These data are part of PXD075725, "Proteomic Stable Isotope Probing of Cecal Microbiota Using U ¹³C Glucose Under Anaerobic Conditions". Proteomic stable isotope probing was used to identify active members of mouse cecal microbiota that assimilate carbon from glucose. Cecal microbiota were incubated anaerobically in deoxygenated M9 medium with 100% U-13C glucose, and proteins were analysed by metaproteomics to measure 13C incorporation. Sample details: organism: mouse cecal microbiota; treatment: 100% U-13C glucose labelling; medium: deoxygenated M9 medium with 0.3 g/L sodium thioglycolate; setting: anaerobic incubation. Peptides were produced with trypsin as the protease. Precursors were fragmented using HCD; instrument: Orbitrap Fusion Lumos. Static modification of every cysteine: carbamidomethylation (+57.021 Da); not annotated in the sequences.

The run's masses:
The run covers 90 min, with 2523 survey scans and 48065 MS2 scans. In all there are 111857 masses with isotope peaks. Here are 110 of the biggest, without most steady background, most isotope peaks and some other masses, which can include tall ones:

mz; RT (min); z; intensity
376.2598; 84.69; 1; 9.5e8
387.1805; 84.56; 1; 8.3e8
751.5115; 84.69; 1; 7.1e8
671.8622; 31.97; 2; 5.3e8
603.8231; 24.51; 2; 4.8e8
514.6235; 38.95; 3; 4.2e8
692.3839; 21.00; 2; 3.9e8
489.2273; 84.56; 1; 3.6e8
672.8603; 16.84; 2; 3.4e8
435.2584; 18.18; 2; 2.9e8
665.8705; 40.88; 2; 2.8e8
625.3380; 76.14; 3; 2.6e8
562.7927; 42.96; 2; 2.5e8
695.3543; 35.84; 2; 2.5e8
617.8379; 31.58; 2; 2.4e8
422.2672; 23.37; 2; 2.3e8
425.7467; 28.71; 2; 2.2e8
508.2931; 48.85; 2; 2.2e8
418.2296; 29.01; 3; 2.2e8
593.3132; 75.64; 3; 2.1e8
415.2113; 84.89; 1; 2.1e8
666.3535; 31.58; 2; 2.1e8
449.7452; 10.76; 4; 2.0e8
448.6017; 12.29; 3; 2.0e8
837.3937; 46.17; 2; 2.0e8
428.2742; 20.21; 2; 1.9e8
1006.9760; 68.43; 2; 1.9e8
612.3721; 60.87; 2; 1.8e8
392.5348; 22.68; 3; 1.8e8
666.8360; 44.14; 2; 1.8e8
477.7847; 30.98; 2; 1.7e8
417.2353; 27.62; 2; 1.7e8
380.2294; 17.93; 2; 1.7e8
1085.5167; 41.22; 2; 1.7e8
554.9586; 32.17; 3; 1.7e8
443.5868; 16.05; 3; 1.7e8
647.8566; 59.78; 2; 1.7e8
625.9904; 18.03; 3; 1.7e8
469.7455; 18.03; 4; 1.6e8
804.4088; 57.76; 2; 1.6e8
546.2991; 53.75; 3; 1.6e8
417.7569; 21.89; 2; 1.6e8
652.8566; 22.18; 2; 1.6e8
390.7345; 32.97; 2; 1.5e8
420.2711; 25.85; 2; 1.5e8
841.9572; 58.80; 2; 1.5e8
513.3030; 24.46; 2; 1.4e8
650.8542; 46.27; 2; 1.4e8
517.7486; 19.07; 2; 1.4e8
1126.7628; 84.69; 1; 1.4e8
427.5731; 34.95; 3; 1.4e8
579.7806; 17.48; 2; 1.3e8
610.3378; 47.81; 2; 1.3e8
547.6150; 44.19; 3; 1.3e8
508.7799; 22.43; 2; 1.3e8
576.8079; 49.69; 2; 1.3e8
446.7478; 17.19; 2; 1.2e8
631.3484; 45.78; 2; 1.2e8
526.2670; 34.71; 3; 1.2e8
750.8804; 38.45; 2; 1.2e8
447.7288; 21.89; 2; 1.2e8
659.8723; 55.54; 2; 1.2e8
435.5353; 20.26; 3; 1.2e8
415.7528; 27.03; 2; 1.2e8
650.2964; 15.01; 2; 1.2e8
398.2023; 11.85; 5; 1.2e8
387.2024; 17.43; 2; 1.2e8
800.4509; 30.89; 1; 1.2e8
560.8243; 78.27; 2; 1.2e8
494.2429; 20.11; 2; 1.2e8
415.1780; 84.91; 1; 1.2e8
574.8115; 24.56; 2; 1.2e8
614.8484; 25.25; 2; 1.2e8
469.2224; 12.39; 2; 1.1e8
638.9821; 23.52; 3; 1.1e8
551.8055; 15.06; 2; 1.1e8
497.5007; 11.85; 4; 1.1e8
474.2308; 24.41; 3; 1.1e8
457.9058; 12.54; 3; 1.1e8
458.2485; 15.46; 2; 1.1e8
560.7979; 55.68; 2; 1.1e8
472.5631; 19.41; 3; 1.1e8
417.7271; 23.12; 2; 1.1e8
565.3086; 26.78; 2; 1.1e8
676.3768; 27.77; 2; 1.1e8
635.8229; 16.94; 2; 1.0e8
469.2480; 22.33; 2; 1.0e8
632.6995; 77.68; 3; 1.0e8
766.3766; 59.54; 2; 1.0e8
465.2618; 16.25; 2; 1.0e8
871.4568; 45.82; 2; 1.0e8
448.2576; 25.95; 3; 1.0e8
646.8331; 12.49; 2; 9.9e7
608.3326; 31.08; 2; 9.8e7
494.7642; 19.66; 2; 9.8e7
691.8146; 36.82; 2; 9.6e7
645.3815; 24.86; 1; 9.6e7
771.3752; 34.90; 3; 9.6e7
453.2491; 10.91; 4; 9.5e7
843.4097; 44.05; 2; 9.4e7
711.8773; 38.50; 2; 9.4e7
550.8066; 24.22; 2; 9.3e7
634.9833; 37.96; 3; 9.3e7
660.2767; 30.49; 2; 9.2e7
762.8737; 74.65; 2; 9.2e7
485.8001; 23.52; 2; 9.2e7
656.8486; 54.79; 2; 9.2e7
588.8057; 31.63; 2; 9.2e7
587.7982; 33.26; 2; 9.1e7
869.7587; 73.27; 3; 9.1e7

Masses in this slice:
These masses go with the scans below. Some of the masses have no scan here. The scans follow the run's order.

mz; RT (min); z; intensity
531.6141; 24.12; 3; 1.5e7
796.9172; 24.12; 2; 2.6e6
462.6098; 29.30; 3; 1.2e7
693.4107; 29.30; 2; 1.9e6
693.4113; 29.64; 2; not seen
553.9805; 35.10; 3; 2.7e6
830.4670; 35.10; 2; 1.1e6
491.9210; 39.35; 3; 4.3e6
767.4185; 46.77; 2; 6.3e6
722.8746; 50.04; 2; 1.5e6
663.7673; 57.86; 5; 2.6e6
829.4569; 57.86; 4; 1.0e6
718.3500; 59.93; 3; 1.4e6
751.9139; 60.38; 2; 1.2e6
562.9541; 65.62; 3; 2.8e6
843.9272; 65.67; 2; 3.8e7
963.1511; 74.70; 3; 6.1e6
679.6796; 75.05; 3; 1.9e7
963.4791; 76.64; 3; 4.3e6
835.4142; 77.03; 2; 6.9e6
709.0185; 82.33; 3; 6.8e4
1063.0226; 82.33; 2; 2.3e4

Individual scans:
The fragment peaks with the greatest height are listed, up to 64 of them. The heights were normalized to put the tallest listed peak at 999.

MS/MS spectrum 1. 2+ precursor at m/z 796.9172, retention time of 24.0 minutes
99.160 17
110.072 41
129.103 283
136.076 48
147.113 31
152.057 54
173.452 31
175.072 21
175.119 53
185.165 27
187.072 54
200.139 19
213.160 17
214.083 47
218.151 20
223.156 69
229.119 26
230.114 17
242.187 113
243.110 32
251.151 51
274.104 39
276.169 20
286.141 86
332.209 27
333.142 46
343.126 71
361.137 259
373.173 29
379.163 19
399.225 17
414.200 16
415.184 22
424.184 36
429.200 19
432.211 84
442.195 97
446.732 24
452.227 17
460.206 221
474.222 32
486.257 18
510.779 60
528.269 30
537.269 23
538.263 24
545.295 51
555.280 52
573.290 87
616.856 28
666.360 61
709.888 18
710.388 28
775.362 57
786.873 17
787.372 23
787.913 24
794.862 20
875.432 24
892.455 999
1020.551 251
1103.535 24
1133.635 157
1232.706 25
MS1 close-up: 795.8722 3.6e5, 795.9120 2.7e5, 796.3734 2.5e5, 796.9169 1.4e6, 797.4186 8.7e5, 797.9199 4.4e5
Candidates, best first:
1. SSGEVLKPETINYR - firm
Peak identities:
immonium Y: 136.076
b2: 175.072
y1: 175.119
internal VL-CO: 185.165
internal GE: 187.072
internal VL: 213.160
b3-H2O: 214.083
internal EV: 229.119
internal LK: 242.187
internal SGE: 274.104
internal GEV: 286.141
a4: 333.142
b4-H2O: 343.126
b4: 361.137
internal SGEV: 373.173
internal GEVL: 399.225
a5: 432.211
b5-H2O: 442.195
y7++: 446.732
y3: 452.227
b5: 460.206
y8++: 510.779
a6: 545.295
b6-H2O: 555.280
b6: 573.290
y10++: 616.856
y5: 666.360
y12++: 709.888
y12++ isotope: 710.388
p-H2O++: 787.913
y7-NH3: 875.432
y7: 892.455
y8: 1020.551
y9: 1133.635
y10: 1232.706

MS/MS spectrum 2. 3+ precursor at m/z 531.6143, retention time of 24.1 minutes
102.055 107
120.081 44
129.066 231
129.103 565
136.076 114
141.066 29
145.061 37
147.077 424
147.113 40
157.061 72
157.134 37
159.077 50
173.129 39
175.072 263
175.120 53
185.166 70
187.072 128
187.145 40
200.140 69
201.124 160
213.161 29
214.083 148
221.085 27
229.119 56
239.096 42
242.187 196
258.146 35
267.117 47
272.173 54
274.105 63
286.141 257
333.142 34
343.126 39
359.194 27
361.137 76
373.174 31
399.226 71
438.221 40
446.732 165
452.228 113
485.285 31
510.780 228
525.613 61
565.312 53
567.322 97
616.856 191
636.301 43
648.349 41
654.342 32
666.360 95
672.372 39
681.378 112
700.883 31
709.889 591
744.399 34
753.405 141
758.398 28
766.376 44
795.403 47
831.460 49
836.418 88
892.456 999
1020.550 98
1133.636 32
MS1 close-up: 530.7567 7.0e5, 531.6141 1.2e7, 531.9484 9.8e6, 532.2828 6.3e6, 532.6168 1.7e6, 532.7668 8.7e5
The same neutral mass as scan 1, at another charge and at about the same time. Shared peaks include that scan's y5, y7, y7++, y8, y8++, y9, y10++ and y12++.
Candidates, best first:
1. SSGEVLKPETINYR - firm
Peak identities:
immonium E: 102.055
immonium Y: 136.076
internal SG: 145.061
a2: 147.077
b2-H2O: 157.061
internal GE-CO: 159.077
b2: 175.072
y1: 175.120
internal VL-CO: 185.166
internal GE: 187.072
internal EV-CO: 201.124
internal VL: 213.161
b3-H2O: 214.083
internal EV: 229.119
internal LK: 242.187
internal SGE: 274.105
internal GEV: 286.141
a4: 333.142
b4-H2O: 343.126
b4: 361.137
internal SGEV: 373.174
internal GEVL: 399.226
y7-NH3++: 438.221
y7++: 446.732
y3: 452.228
y8++: 510.780
p-H2O+++: 525.613
y4: 565.312
y9++: 567.322
y10++: 616.856
y5-H2O: 648.349
y5: 666.360
y11-H2O++: 672.372
y11++: 681.378
y12-H2O++: 700.883
y12++: 709.889
y13-H2O++: 744.399
y13++: 753.405
y6: 795.403
y7: 892.456
y8: 1020.550
y9: 1133.636

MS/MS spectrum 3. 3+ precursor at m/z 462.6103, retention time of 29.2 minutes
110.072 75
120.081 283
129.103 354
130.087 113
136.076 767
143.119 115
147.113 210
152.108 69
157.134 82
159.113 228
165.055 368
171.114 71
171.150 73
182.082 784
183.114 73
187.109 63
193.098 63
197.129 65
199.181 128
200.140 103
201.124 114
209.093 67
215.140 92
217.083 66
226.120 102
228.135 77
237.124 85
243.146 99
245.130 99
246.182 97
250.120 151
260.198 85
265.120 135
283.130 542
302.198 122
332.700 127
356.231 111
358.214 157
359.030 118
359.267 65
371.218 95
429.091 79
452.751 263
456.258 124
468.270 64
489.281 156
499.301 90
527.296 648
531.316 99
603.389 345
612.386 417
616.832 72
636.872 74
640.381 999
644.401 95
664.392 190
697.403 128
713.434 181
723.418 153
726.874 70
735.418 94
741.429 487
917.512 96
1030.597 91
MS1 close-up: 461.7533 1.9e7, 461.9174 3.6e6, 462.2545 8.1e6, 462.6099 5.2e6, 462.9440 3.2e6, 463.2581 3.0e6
Candidates, best first:
1. INKIEGQPFLVK - firm
Peak identities:
immonium F: 120.081
y1-H2O: 129.103
y1-NH3: 130.087
y1: 147.113
a2: 200.140
b2: 228.135
y2: 246.182
y5++: 302.198
b3: 356.231
y3: 359.267
y5: 603.389
y11++: 636.872
y8: 917.512
y9: 1030.597

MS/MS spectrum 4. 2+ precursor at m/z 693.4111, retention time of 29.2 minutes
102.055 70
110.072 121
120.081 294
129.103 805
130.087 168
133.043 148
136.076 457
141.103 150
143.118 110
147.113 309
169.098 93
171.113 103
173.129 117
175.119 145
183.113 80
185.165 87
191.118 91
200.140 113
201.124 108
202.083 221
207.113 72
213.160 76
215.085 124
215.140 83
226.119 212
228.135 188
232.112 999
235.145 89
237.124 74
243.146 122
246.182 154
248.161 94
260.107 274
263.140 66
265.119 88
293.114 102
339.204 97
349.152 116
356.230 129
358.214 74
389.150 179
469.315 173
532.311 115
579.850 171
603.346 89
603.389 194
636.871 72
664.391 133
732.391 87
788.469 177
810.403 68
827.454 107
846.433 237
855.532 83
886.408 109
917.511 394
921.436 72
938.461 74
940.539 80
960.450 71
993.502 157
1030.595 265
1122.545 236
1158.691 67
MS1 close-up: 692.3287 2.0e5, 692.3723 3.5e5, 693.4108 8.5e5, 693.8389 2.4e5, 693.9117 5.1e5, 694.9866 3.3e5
Same neutral mass as scan 3, in a different charge state and at about the same time. Recurring here: scan 3's b2, b3, y1, y2, y5, y8, y9 and y11++.
Candidates, best first:
1. INKIEGQPFLVK - firm
Peak identities:
immonium E: 102.055
immonium F: 120.081
y1-H2O: 129.103
y1-NH3: 130.087
y1: 147.113
a2: 200.140
b2: 228.135
y2: 246.182
b3-NH3: 339.204
b3: 356.230
internal PFL: 358.214
b4: 469.315
y10++: 579.850
y5: 603.389
y11++: 636.871
y7: 788.469
y8: 917.511
y9: 1030.595
y10: 1158.691

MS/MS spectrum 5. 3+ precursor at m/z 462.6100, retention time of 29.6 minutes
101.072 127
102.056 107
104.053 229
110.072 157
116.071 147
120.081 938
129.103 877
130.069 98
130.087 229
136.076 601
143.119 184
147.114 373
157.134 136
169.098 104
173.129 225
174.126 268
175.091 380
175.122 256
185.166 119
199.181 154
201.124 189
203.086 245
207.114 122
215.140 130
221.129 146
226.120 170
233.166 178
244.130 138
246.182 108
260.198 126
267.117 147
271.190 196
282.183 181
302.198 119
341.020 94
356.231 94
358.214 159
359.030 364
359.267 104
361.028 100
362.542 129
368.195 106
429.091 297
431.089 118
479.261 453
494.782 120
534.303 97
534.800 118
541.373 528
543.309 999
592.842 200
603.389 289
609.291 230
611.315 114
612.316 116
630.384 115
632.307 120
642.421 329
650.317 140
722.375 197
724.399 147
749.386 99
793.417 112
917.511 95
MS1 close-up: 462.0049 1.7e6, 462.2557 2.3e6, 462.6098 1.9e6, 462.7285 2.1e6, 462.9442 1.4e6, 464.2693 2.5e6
Same neutral mass as scan 4, in a different charge state and at about the same time. Recurring here: that scan's b3, y1, y2, y5 and y8.
Candidates, best first:
1. INKIEGQPFLVK - firm
Peak identities:
immonium Q: 101.072
immonium E: 102.056
immonium F: 120.081
y1-H2O: 129.103
y1-NH3: 130.087
y1: 147.114
y2: 246.182
y5++: 302.198
b3: 356.231
y3: 359.267
y5: 603.389
y8: 917.511

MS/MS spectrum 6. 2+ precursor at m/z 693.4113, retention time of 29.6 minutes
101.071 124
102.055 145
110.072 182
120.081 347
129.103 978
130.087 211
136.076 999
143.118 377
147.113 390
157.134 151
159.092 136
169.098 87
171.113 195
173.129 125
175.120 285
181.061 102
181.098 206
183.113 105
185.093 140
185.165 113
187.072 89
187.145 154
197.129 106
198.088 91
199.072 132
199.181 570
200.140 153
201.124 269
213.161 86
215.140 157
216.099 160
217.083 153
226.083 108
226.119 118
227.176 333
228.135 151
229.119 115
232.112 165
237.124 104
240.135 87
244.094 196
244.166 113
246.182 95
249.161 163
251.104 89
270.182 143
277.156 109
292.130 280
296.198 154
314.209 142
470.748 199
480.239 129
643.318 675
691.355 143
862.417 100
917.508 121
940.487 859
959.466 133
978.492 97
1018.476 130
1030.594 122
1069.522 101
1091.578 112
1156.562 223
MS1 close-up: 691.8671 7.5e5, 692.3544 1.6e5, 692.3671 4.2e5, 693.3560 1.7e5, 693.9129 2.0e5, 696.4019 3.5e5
The same neutral mass as scan 5, at another charge and at about the same time. The peaks in common include that scan's y1, y2 and y8.
Candidates, best first:
1. INKIEGQPFLVK - good
Peak identities:
immonium Q: 101.071
immonium E: 102.055
immonium F: 120.081
y1-H2O: 129.103
y1-NH3: 130.087
y1: 147.113
a2: 200.140
b2: 228.135
y2: 246.182
y8: 917.508
y9: 1030.594

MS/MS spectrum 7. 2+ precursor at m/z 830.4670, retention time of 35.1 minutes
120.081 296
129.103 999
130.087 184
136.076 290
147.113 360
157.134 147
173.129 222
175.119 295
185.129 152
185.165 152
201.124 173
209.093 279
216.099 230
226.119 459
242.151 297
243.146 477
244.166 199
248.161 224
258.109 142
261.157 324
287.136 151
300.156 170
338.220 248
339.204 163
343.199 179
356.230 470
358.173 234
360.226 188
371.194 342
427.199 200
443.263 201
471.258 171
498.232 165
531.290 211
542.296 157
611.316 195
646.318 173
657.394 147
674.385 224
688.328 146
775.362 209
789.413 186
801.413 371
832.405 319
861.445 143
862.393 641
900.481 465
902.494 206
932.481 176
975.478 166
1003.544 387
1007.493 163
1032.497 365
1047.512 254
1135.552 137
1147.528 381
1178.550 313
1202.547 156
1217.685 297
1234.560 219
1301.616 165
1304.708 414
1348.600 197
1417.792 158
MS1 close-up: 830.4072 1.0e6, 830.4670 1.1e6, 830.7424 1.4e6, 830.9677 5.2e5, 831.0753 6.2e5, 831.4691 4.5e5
Candidates, best first:
1. NKLSTLTLDGNAALTK - firm
Peak identities:
y1-H2O: 129.103
y1-NH3: 130.087
y1: 147.113
b2-NH3: 226.119
b2: 243.146
y2: 248.161
b3-H2O: 338.220
b3-NH3: 339.204
b3: 356.230
b4: 443.263
b6: 657.394
y7: 674.385
y8: 789.413
y9: 902.494
y10: 1003.544
y12: 1217.685
y13: 1304.708
y14: 1417.792

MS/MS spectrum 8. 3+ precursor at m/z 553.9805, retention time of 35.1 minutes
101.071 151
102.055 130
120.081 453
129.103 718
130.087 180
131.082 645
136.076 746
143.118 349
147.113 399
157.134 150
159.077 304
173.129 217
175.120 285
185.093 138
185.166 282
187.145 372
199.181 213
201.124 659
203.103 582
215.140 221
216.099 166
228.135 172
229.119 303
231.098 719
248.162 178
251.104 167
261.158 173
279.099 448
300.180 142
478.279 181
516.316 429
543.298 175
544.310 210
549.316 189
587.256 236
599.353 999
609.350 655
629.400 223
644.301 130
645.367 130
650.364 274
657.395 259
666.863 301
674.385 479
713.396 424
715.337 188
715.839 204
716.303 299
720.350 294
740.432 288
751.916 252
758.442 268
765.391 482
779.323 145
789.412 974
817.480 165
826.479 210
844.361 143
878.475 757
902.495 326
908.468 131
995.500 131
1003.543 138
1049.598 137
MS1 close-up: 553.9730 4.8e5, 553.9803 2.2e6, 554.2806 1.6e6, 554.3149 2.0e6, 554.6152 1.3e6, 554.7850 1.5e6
The same neutral mass as scan 7, in a different charge state and at about the same time. Recurring here: scan 7's b6, y1, y2, y7, y8, y9 and y10.
Candidates, best first:
1. NKLSTLTLDGNAALTK - firm
Peak identities:
y1-H2O: 129.103
y1-NH3: 130.087
y1: 147.113
y2: 248.162
y6-H2O++: 300.180
a5: 516.316
b5: 544.310
y6-H2O: 599.353
a6: 629.400
b6: 657.395
y7: 674.385
b7-H2O: 740.432
b7: 758.442
y8: 789.412
y9: 902.495
y10: 1003.543
Probable second peptide in the scan: TELDTAGVFR (2+, m/z 554.79): y1 175.120, b2 231.098, y4 478.279, y5 549.316, y6 650.364, y7 765.391, y8 878.475

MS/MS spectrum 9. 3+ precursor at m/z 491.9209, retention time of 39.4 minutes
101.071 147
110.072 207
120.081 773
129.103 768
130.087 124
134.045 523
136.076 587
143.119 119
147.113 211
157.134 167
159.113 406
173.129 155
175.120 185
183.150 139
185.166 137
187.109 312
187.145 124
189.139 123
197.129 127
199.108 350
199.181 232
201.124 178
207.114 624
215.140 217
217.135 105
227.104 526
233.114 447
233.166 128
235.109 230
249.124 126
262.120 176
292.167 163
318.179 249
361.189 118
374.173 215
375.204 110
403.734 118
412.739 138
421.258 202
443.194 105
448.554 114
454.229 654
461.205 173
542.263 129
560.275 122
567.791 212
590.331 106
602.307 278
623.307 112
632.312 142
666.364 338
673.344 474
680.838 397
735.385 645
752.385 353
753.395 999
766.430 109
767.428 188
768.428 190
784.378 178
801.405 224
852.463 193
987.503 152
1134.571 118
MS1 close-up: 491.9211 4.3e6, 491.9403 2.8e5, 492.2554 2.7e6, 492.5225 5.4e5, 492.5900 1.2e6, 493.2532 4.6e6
Candidates, best first:
1. IPEFSVQAFHNGK - firm
Peak identities:
immonium Q: 101.071
immonium H: 110.072
immonium F: 120.081
y1-H2O: 129.103
y1-NH3: 130.087
y1: 147.113
a2: 183.150
y2-NH3: 187.109
y3: 318.179
internal PEF: 374.173
y12+++: 454.229
internal PEFS: 461.205
internal PEFSV: 560.275
y10++: 567.791
y5: 602.307
y11-H2O++: 623.307
y11++: 632.312
y12++: 680.838
y9: 987.503
y10: 1134.571

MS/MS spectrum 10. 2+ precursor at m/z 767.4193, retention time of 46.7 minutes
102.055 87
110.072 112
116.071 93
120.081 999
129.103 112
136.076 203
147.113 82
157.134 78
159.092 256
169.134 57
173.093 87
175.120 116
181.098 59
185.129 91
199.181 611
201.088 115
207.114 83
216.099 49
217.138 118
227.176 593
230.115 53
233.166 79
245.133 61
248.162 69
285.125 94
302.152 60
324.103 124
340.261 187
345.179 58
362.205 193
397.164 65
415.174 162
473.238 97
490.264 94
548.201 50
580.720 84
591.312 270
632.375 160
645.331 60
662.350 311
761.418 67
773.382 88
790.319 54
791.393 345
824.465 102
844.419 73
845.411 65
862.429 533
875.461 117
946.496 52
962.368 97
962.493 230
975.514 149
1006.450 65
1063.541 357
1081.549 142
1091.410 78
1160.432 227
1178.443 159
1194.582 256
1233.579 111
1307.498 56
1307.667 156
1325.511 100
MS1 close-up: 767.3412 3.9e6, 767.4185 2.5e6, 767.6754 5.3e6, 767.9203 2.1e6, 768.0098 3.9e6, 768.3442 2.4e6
Candidates, best first:
1. IIIMTSNEGSSIIR - firm
Peak identities:
immonium E: 102.055
y1: 175.120
a2: 199.181
b2: 227.176
b3: 340.261
internal GSSI: 345.179
y9-NH3++: 473.238
y6: 632.375
y12-H2O++: 645.331
y7: 761.418
y8: 875.461
y9: 962.493
y10: 1063.541
y11: 1194.582
y12: 1307.667

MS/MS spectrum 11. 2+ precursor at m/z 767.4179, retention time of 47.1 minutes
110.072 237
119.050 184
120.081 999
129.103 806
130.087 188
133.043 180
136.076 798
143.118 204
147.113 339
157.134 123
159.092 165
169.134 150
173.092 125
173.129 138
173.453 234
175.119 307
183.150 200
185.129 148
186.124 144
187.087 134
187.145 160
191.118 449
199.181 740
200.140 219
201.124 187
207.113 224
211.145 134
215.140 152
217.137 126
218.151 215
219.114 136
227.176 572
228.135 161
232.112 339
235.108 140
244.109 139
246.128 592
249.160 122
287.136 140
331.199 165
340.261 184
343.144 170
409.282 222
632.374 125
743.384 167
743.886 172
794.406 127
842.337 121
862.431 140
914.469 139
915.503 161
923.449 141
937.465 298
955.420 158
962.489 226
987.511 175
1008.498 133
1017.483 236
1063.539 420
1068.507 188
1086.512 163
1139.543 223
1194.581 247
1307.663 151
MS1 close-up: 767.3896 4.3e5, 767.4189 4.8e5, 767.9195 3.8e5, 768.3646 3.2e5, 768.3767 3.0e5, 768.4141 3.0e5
Same precursor as scan 10 and at about the same time. Shared peaks include that scan's b2, b3, y1, y6, y9, y10, y11 and y12.
Candidates, best first:
1. IIIMTSNEGSSIIR - good
Peak identities:
y1: 175.119
a2: 199.181
b2: 227.176
b3: 340.261
y6: 632.374
y9: 962.489
y10: 1063.539
y11: 1194.581
y12: 1307.663

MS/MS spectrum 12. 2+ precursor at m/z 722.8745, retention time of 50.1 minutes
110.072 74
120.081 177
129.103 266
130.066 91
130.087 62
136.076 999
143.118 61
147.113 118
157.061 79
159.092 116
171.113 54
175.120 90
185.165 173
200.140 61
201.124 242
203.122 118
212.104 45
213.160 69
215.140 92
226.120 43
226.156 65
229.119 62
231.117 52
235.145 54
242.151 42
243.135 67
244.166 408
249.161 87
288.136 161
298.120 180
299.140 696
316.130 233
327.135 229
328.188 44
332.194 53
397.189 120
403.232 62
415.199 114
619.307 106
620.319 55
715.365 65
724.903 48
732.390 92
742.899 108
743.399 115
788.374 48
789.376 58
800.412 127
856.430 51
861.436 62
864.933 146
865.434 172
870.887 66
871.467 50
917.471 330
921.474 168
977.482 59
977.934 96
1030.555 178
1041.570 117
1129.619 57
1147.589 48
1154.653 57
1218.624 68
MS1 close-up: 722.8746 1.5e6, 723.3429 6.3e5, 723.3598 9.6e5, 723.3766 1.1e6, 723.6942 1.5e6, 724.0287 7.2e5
Candidates, best first:
1. EWVLGQLSEANAK - firm
Peak identities:
y1-H2O: 129.103
y1-NH3: 130.087
y1: 147.113
immonium W: 159.092
y2-H2O: 200.140
y2-NH3: 201.124
a2: 288.136
b2-H2O: 298.120
b2: 316.130
y3: 332.194
b3-H2O: 397.189
y4: 403.232
b3: 415.199
y6: 619.307
y7-NH3: 715.365
y7: 732.390
y9: 917.471
y10: 1030.555
y11: 1129.619

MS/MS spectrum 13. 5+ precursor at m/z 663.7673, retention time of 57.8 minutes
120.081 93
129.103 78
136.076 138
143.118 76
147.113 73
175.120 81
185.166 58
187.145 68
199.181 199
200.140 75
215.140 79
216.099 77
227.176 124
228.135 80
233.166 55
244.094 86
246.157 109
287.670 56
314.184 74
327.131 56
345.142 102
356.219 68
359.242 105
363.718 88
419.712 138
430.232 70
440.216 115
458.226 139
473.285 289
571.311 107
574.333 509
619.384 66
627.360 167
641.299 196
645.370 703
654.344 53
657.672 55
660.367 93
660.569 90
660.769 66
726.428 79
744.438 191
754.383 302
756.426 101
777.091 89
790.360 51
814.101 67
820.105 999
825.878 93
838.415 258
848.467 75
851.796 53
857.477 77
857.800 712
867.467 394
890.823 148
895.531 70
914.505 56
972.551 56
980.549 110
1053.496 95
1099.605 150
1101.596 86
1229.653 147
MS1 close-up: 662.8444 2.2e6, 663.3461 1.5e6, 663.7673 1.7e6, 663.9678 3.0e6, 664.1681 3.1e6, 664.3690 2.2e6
Candidates, best first:
1. LTDKDVQINIHEIKRPELDAEIVATNIAR - good
Peak identities:
y1: 175.120
a2: 187.145
internal VQ-CO: 200.140
b2: 215.140
internal TN: 216.099
internal VQ: 228.135
y2: 246.157
y5++: 287.670
y6-H2O++: 314.184
y3: 359.242
y7-H2O++: 363.718
internal DKDV: 458.226
y4: 473.285
y5: 574.333
y6-H2O: 627.360
y6: 645.370
b6-H2O: 654.344
p-NH3^5: 660.367
p-NH3^5 isotope: 660.569
p-NH3^5 2nd isotope: 660.769
y7-H2O: 726.428
y7: 744.438
b20+++: 777.091
b21+++: 820.105
b22+++: 857.800
b23+++: 890.823
b24+++: 914.505
b21++: 1229.653

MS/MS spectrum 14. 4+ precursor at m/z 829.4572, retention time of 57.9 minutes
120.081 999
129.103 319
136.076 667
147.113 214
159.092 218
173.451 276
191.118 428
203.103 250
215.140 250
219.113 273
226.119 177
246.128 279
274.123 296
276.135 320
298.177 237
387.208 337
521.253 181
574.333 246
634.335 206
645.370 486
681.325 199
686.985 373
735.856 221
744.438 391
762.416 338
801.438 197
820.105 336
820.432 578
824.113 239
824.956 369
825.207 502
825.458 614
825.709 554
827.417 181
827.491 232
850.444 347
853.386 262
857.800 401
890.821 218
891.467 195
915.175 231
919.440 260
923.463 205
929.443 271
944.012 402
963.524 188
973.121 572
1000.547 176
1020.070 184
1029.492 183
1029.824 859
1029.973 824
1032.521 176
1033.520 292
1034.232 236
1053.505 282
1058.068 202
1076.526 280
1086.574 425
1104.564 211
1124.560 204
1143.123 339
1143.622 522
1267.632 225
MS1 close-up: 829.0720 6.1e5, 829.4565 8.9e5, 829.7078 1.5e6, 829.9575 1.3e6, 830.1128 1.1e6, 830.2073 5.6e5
The same neutral mass as scan 13, at another charge and at about the same time. Shared peaks include that scan's b2, b21+++, b22+++, b23+++, y5, y6 and y7.
Candidates, best first:
1. LTDKDVQINIHEIKRPELDAEIVATNIAR - tentative
Peak identities:
b2: 215.140
y5: 574.333
y6: 645.370
y7: 744.438
y21+++: 801.438
b21+++: 820.105
p-H2O++++: 824.956
p-NH3++++: 825.207
y15-H2O++: 825.458
b22+++: 857.800
b23+++: 890.821
y27+++: 1034.232

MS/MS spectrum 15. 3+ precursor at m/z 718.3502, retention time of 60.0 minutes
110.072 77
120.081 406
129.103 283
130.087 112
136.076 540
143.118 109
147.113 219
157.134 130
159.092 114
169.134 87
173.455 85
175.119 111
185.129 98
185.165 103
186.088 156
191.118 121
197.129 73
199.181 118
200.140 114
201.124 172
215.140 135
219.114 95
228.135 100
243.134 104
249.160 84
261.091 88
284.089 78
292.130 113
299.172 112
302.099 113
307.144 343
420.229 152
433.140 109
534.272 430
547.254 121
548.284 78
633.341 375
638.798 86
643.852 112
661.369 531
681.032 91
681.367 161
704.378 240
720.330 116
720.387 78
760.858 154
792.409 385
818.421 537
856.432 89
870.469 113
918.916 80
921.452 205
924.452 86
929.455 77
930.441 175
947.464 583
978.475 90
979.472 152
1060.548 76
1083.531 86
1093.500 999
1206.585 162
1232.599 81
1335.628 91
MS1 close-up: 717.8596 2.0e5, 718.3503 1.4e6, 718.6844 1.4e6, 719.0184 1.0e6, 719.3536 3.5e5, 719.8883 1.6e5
Candidates, best first:
1. IRDYIMEGDIENAVNLCK - firm
Peak identities:
y1-H2O: 129.103
y1-NH3: 130.087
immonium Y: 136.076
y1: 147.113
internal NA: 186.088
internal NL-CO: 200.140
internal IE-CO: 215.140
internal NL: 228.135
internal IE: 243.134
internal ME: 261.091
internal EGD-H2O: 284.089
internal EGD: 302.099
y2: 307.144
y3: 420.229
internal MEGD: 433.140
y4: 534.272
b9++: 547.254
b4: 548.284
y5: 633.341
b5: 661.369
y6: 704.378
b13++: 760.858
b6: 792.409
y7: 818.421
b7: 921.452
y8-H2O: 929.455
y8-NH3: 930.441
y8: 947.464
b8: 978.475
y9: 1060.548
b9: 1093.500
b10: 1206.585
y11: 1232.599
b11: 1335.628

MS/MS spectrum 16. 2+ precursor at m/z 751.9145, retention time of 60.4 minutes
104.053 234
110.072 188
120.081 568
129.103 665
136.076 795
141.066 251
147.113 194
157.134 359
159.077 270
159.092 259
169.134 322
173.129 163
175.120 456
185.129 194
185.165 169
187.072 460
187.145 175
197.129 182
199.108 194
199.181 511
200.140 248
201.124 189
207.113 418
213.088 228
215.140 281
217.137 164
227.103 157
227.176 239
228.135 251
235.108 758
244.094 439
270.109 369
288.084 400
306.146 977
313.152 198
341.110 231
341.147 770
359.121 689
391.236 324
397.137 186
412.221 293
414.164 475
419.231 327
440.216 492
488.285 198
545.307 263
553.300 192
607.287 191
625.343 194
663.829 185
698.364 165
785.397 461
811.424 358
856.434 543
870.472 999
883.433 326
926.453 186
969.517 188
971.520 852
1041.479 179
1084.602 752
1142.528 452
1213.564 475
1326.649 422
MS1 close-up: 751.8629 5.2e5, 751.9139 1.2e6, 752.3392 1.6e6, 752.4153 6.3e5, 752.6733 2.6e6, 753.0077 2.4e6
Candidates, best first:
1. YAAIITPIDIAGER - firm
Peak identities:
immonium Y: 136.076
y1: 175.120
a2: 207.113
b2: 235.108
b3: 306.146
a4: 391.236
b4: 419.231
y5: 545.307
y8: 870.472
y9: 971.520
y10: 1084.602
Probable second peptide in the scan: ADGDMPDGAVLATDDWHEIAR (3+, m/z 752.34): b2 187.072, b3 244.094, b4 359.121, y4 488.285, y5 625.343, y6 811.424, y7 926.453, y8 1041.479, y9 1142.528, y10 1213.564, y11 1326.649

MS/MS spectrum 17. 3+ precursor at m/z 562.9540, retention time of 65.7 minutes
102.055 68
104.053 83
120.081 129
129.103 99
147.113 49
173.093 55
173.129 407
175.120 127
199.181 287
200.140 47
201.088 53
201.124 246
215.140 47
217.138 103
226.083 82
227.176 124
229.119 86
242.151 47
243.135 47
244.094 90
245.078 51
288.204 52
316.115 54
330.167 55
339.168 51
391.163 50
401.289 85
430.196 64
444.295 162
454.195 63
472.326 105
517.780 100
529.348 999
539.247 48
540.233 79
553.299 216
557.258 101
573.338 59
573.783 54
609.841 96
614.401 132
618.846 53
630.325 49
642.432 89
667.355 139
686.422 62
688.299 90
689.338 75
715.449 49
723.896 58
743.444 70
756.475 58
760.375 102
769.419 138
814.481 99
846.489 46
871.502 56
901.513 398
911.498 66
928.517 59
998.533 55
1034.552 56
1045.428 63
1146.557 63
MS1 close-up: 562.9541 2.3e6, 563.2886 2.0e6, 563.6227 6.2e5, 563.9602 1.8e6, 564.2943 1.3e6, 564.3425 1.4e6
Candidates, best first:
1. QLDEAMAGDNIGALLR - firm
Peak identities:
immonium E: 102.055
immonium M: 104.053
y1: 175.120
b2: 242.151
internal AGD: 244.094
y2: 288.204
internal DEA: 316.115
b3-H2O: 339.168
y3: 401.289
y4: 472.326
y5: 529.348
b5-H2O: 539.247
b5-NH3: 540.233
b5: 557.258
y6: 642.432
b6: 688.299
y7: 756.475
y8: 871.502
y9-NH3: 911.498
y9: 928.517
b10: 1045.428

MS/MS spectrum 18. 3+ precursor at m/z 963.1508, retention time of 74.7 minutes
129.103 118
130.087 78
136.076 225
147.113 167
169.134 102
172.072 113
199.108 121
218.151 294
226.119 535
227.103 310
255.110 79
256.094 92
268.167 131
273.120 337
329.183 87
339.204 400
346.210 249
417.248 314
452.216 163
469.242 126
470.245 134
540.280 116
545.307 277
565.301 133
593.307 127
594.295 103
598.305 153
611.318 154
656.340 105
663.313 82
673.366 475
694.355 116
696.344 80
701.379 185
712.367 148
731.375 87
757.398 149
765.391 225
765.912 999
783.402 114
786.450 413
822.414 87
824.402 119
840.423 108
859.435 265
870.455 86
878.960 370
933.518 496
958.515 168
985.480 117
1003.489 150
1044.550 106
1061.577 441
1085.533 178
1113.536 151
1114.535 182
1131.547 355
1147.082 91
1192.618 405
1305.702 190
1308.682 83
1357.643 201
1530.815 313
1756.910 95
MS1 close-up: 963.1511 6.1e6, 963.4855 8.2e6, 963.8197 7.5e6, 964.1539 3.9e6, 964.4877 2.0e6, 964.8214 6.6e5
Candidates, best first:
1. NGTPVAATAGFQP(+15.99)EPQLMQFIQQAQAK - firm
Peak identities:
y1-H2O: 129.103
y1-NH3: 130.087
y1: 147.113
b2: 172.072
internal TP: 199.108
y2: 218.151
internal PQ: 226.119
internal EP: 227.103
b3-H2O: 255.110
b3-NH3: 256.094
internal PVA: 268.167
b3: 273.120
y3-NH3: 329.183
internal PQL: 339.204
y3: 346.210
y4: 417.248
b5-NH3: 452.216
b5: 469.242
internal PQLM: 470.245
b6: 540.280
y5: 545.307
b7-H2O: 593.307
b7-NH3: 594.295
internal PQLMQ: 598.305
b7: 611.318
y6-NH3: 656.340
y6: 673.366
b8-H2O: 694.355
b8: 712.367
y13-NH3++: 757.398
b9-H2O: 765.391
y13++: 765.912
b9: 783.402
y7: 786.450
b10-H2O: 822.414
b10: 840.423
y8: 933.518
y9-NH3: 1044.550
y9: 1061.577
y10: 1192.618
y11: 1305.702
b14: 1357.643
y13: 1530.815

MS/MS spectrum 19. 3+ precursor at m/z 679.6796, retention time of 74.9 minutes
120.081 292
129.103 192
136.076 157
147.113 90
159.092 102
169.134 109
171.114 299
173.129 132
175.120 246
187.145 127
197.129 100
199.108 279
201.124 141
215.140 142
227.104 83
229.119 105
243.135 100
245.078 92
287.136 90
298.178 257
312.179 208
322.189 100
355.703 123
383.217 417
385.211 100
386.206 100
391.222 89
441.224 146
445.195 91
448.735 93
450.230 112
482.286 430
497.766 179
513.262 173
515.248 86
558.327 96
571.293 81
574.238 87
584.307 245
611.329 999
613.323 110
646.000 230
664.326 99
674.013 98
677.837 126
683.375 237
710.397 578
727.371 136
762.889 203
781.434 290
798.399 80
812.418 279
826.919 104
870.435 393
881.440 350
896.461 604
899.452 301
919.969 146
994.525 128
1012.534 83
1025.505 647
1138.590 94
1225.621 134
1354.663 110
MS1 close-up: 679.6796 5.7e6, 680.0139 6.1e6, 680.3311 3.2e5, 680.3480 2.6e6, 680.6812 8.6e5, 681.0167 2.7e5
Candidates, best first:
1. TPVSQAVESIEDAVEVAHR - good
2. PTVSQAVESIEDAVEVAHR - speculative
Peak identities (top candidate):
internal PV-CO: 169.134
a2: 171.114
internal SI-CO: 173.129
y1: 175.120
internal PV: 197.129
b2: 199.108
internal SI: 201.124
internal IE-CO: 215.140
internal VE: 229.119
internal IE: 243.135
internal ED: 245.078
internal SQA: 287.136
b3: 298.178
y2: 312.179
y6++: 355.703
y3: 383.217
b4: 385.211
internal VSQA: 386.206
y7++: 391.222
internal SIED: 445.195
y8++: 448.735
y4: 482.286
b6: 584.307
y5: 611.329
y18+++: 646.000
p-NH3+++: 674.013
y12++: 677.837
b7: 683.375
y6: 710.397
y13++: 727.371
y14++: 762.889
y7: 781.434
b8: 812.418
y15++: 826.919
y16++: 870.435
b9-H2O: 881.440
y8: 896.461
b9: 899.452
y17++: 919.969
b10-H2O: 994.525
b10: 1012.534
y9: 1025.505
y10: 1138.590
y11: 1225.621
y12: 1354.663

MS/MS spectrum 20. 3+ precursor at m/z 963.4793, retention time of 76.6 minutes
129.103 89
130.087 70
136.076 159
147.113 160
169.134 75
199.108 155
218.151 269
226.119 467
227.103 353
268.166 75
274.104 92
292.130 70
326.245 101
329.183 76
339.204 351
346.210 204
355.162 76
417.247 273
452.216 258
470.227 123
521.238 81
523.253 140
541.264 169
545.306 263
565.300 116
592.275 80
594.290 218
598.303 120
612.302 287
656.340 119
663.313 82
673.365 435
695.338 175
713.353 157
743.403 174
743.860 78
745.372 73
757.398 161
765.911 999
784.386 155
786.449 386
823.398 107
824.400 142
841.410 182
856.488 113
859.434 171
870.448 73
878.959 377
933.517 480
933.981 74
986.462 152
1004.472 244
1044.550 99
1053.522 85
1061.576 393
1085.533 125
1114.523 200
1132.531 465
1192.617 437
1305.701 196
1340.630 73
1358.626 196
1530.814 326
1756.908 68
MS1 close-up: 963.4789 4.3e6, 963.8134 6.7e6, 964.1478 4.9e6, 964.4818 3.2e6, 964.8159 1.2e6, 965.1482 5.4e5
Compared with scan 18, the neutral mass is about 0.99 Da heavier. The peaks in common include scan 18's y6, y7, y8, y9, y10, y11, y13 and y13++. Shifted by that mass: that scan's b3 to 274.104, b5 to 470.227, b6 to 541.264, b7 to 612.302, b8 to 713.353.
Candidates, best first:
1. N(+0.98)GTPVAATAGFQP(+15.99)EPQLMQFIQQAQAK - firm
Peak identities:
y1-H2O: 129.103
y1-NH3: 130.087
y1: 147.113
internal TP: 199.108
y2: 218.151
internal PQ: 226.119
internal EP: 227.103
internal PVA: 268.166
b3: 274.104
y3-NH3: 329.183
internal PQL: 339.204
y3: 346.210
internal EPQ: 355.162
y4: 417.247
b5-H2O: 452.216
b5: 470.227
b6-H2O: 523.253
b6: 541.264
y5: 545.306
b7-H2O: 594.290
internal PQLMQ: 598.303
b7: 612.302
y6-NH3: 656.340
y6: 673.365
b8-H2O: 695.338
b8: 713.353
internal PQLMQF: 745.372
y13-NH3++: 757.398
y13++: 765.911
b9: 784.386
y7: 786.449
b10-H2O: 823.398
b10: 841.410
y8: 933.517
y9-NH3: 1044.550
y9: 1061.576
y10: 1192.617
y11: 1305.701
b14: 1358.626
y13: 1530.814

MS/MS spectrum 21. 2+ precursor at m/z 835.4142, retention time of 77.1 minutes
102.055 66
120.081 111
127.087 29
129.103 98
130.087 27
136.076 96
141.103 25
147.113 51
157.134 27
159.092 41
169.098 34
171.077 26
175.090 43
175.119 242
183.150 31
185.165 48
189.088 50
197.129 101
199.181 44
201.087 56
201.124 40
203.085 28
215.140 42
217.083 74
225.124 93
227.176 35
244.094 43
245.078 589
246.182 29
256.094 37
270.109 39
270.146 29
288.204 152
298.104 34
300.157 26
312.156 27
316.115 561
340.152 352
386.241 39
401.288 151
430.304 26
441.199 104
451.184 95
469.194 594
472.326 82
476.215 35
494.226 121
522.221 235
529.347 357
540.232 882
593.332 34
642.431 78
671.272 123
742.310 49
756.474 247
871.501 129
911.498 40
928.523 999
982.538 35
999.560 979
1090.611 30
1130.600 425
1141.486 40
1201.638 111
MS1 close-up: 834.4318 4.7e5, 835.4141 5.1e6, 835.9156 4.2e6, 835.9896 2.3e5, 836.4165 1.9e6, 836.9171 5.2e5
Relative to scan 17, this peptide measures about 17.03 Da lighter. The peaks in common include that scan's y2, y3, y4, y5, y6, y7, y8 and y9. Shifted by that mass: scan 17's b2 to 225.124, b5 to 540.232, b6 to 671.272.
Candidates, best first:
1. (-17.03)-QLDEAMAGDNIGALLR - firm
Peak identities:
immonium E: 102.055
internal AM-CO: 175.090
y1: 175.119
a2: 197.129
internal LL-CO: 199.181
internal EA: 201.087
internal AM: 203.085
internal DE-CO: 217.083
b2: 225.124
internal LL: 227.176
internal AGD: 244.094
internal DE: 245.078
y2: 288.204
internal DEA-H2O: 298.104
a3: 312.156
internal DEA: 316.115
b3: 340.152
y3: 401.288
a4: 441.199
b4-H2O: 451.184
b4: 469.194
y4: 472.326
b5-H2O: 522.221
y5: 529.347
b5: 540.232
y6: 642.431
b6: 671.272
b7: 742.310
y7: 756.474
y8: 871.501
y9-NH3: 911.498
y9: 928.523
y10-NH3: 982.538
y10: 999.560
y11: 1130.600
b11: 1141.486
y12: 1201.638

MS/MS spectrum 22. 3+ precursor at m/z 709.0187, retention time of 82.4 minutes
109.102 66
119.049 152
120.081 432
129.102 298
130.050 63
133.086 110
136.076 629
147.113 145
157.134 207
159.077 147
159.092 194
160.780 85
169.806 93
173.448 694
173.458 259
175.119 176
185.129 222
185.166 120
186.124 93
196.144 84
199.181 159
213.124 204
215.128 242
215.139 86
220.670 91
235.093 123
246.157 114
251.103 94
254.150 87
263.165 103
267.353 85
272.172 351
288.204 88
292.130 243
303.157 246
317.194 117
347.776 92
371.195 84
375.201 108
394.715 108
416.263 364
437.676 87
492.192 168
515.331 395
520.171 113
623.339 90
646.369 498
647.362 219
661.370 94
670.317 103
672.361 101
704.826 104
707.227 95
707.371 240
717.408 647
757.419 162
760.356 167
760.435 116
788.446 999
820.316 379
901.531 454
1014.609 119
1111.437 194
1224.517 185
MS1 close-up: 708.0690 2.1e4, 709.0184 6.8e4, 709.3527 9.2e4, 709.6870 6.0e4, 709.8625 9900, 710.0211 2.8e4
Candidates, best first:
1. SADCSADIYQLIAAMVVAAR - firm
Peak identities:
immonium Y: 136.076
internal IA-CO: 157.134
b2: 159.077
y1: 175.119
internal IA: 185.129
y2: 246.157
internal YQ: 292.130
y3: 317.194
y4: 416.263
y5: 515.331
y6: 646.369
b7: 707.227
y7: 717.408
y8: 788.446
b8: 820.316
y9: 901.531
y10: 1014.609
b10: 1111.437
b11: 1224.517

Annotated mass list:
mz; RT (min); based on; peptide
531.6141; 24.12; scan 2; SSGEVLKPETINYR
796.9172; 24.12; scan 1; SSGEVLKPETINYR
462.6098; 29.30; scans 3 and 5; INKIEGQPFLVK
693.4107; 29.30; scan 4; INKIEGQPFLVK
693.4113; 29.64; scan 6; INKIEGQPFLVK
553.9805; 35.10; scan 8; NKLSTLTLDGNAALTK
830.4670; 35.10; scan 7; NKLSTLTLDGNAALTK
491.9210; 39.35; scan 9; IPEFSVQAFHNGK
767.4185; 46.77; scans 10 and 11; IIIMTSNEGSSIIR
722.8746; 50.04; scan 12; EWVLGQLSEANAK
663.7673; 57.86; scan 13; LTDKDVQINIHEIKRPELDAEIVATNIAR
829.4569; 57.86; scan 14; LTDKDVQINIHEIKRPELDAEIVATNIAR (uncertain)
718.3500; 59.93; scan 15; IRDYIMEGDIENAVNLCK
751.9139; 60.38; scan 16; YAAIITPIDIAGER
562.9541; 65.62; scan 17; QLDEAMAGDNIGALLR
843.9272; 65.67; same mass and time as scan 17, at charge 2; QLDEAMAGDNIGALLR
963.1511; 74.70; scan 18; NGTPVAATAGFQP(+15.99)EPQLMQFIQQAQAK
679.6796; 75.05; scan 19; TPVSQAVESIEDAVEVAHR
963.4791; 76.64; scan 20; N(+0.98)GTPVAATAGFQP(+15.99)EPQLMQFIQQAQAK
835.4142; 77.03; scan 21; (-17.03)-QLDEAMAGDNIGALLR
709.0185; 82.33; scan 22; SADCSADIYQLIAAMVVAAR
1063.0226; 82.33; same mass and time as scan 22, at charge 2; SADCSADIYQLIAAMVVAAR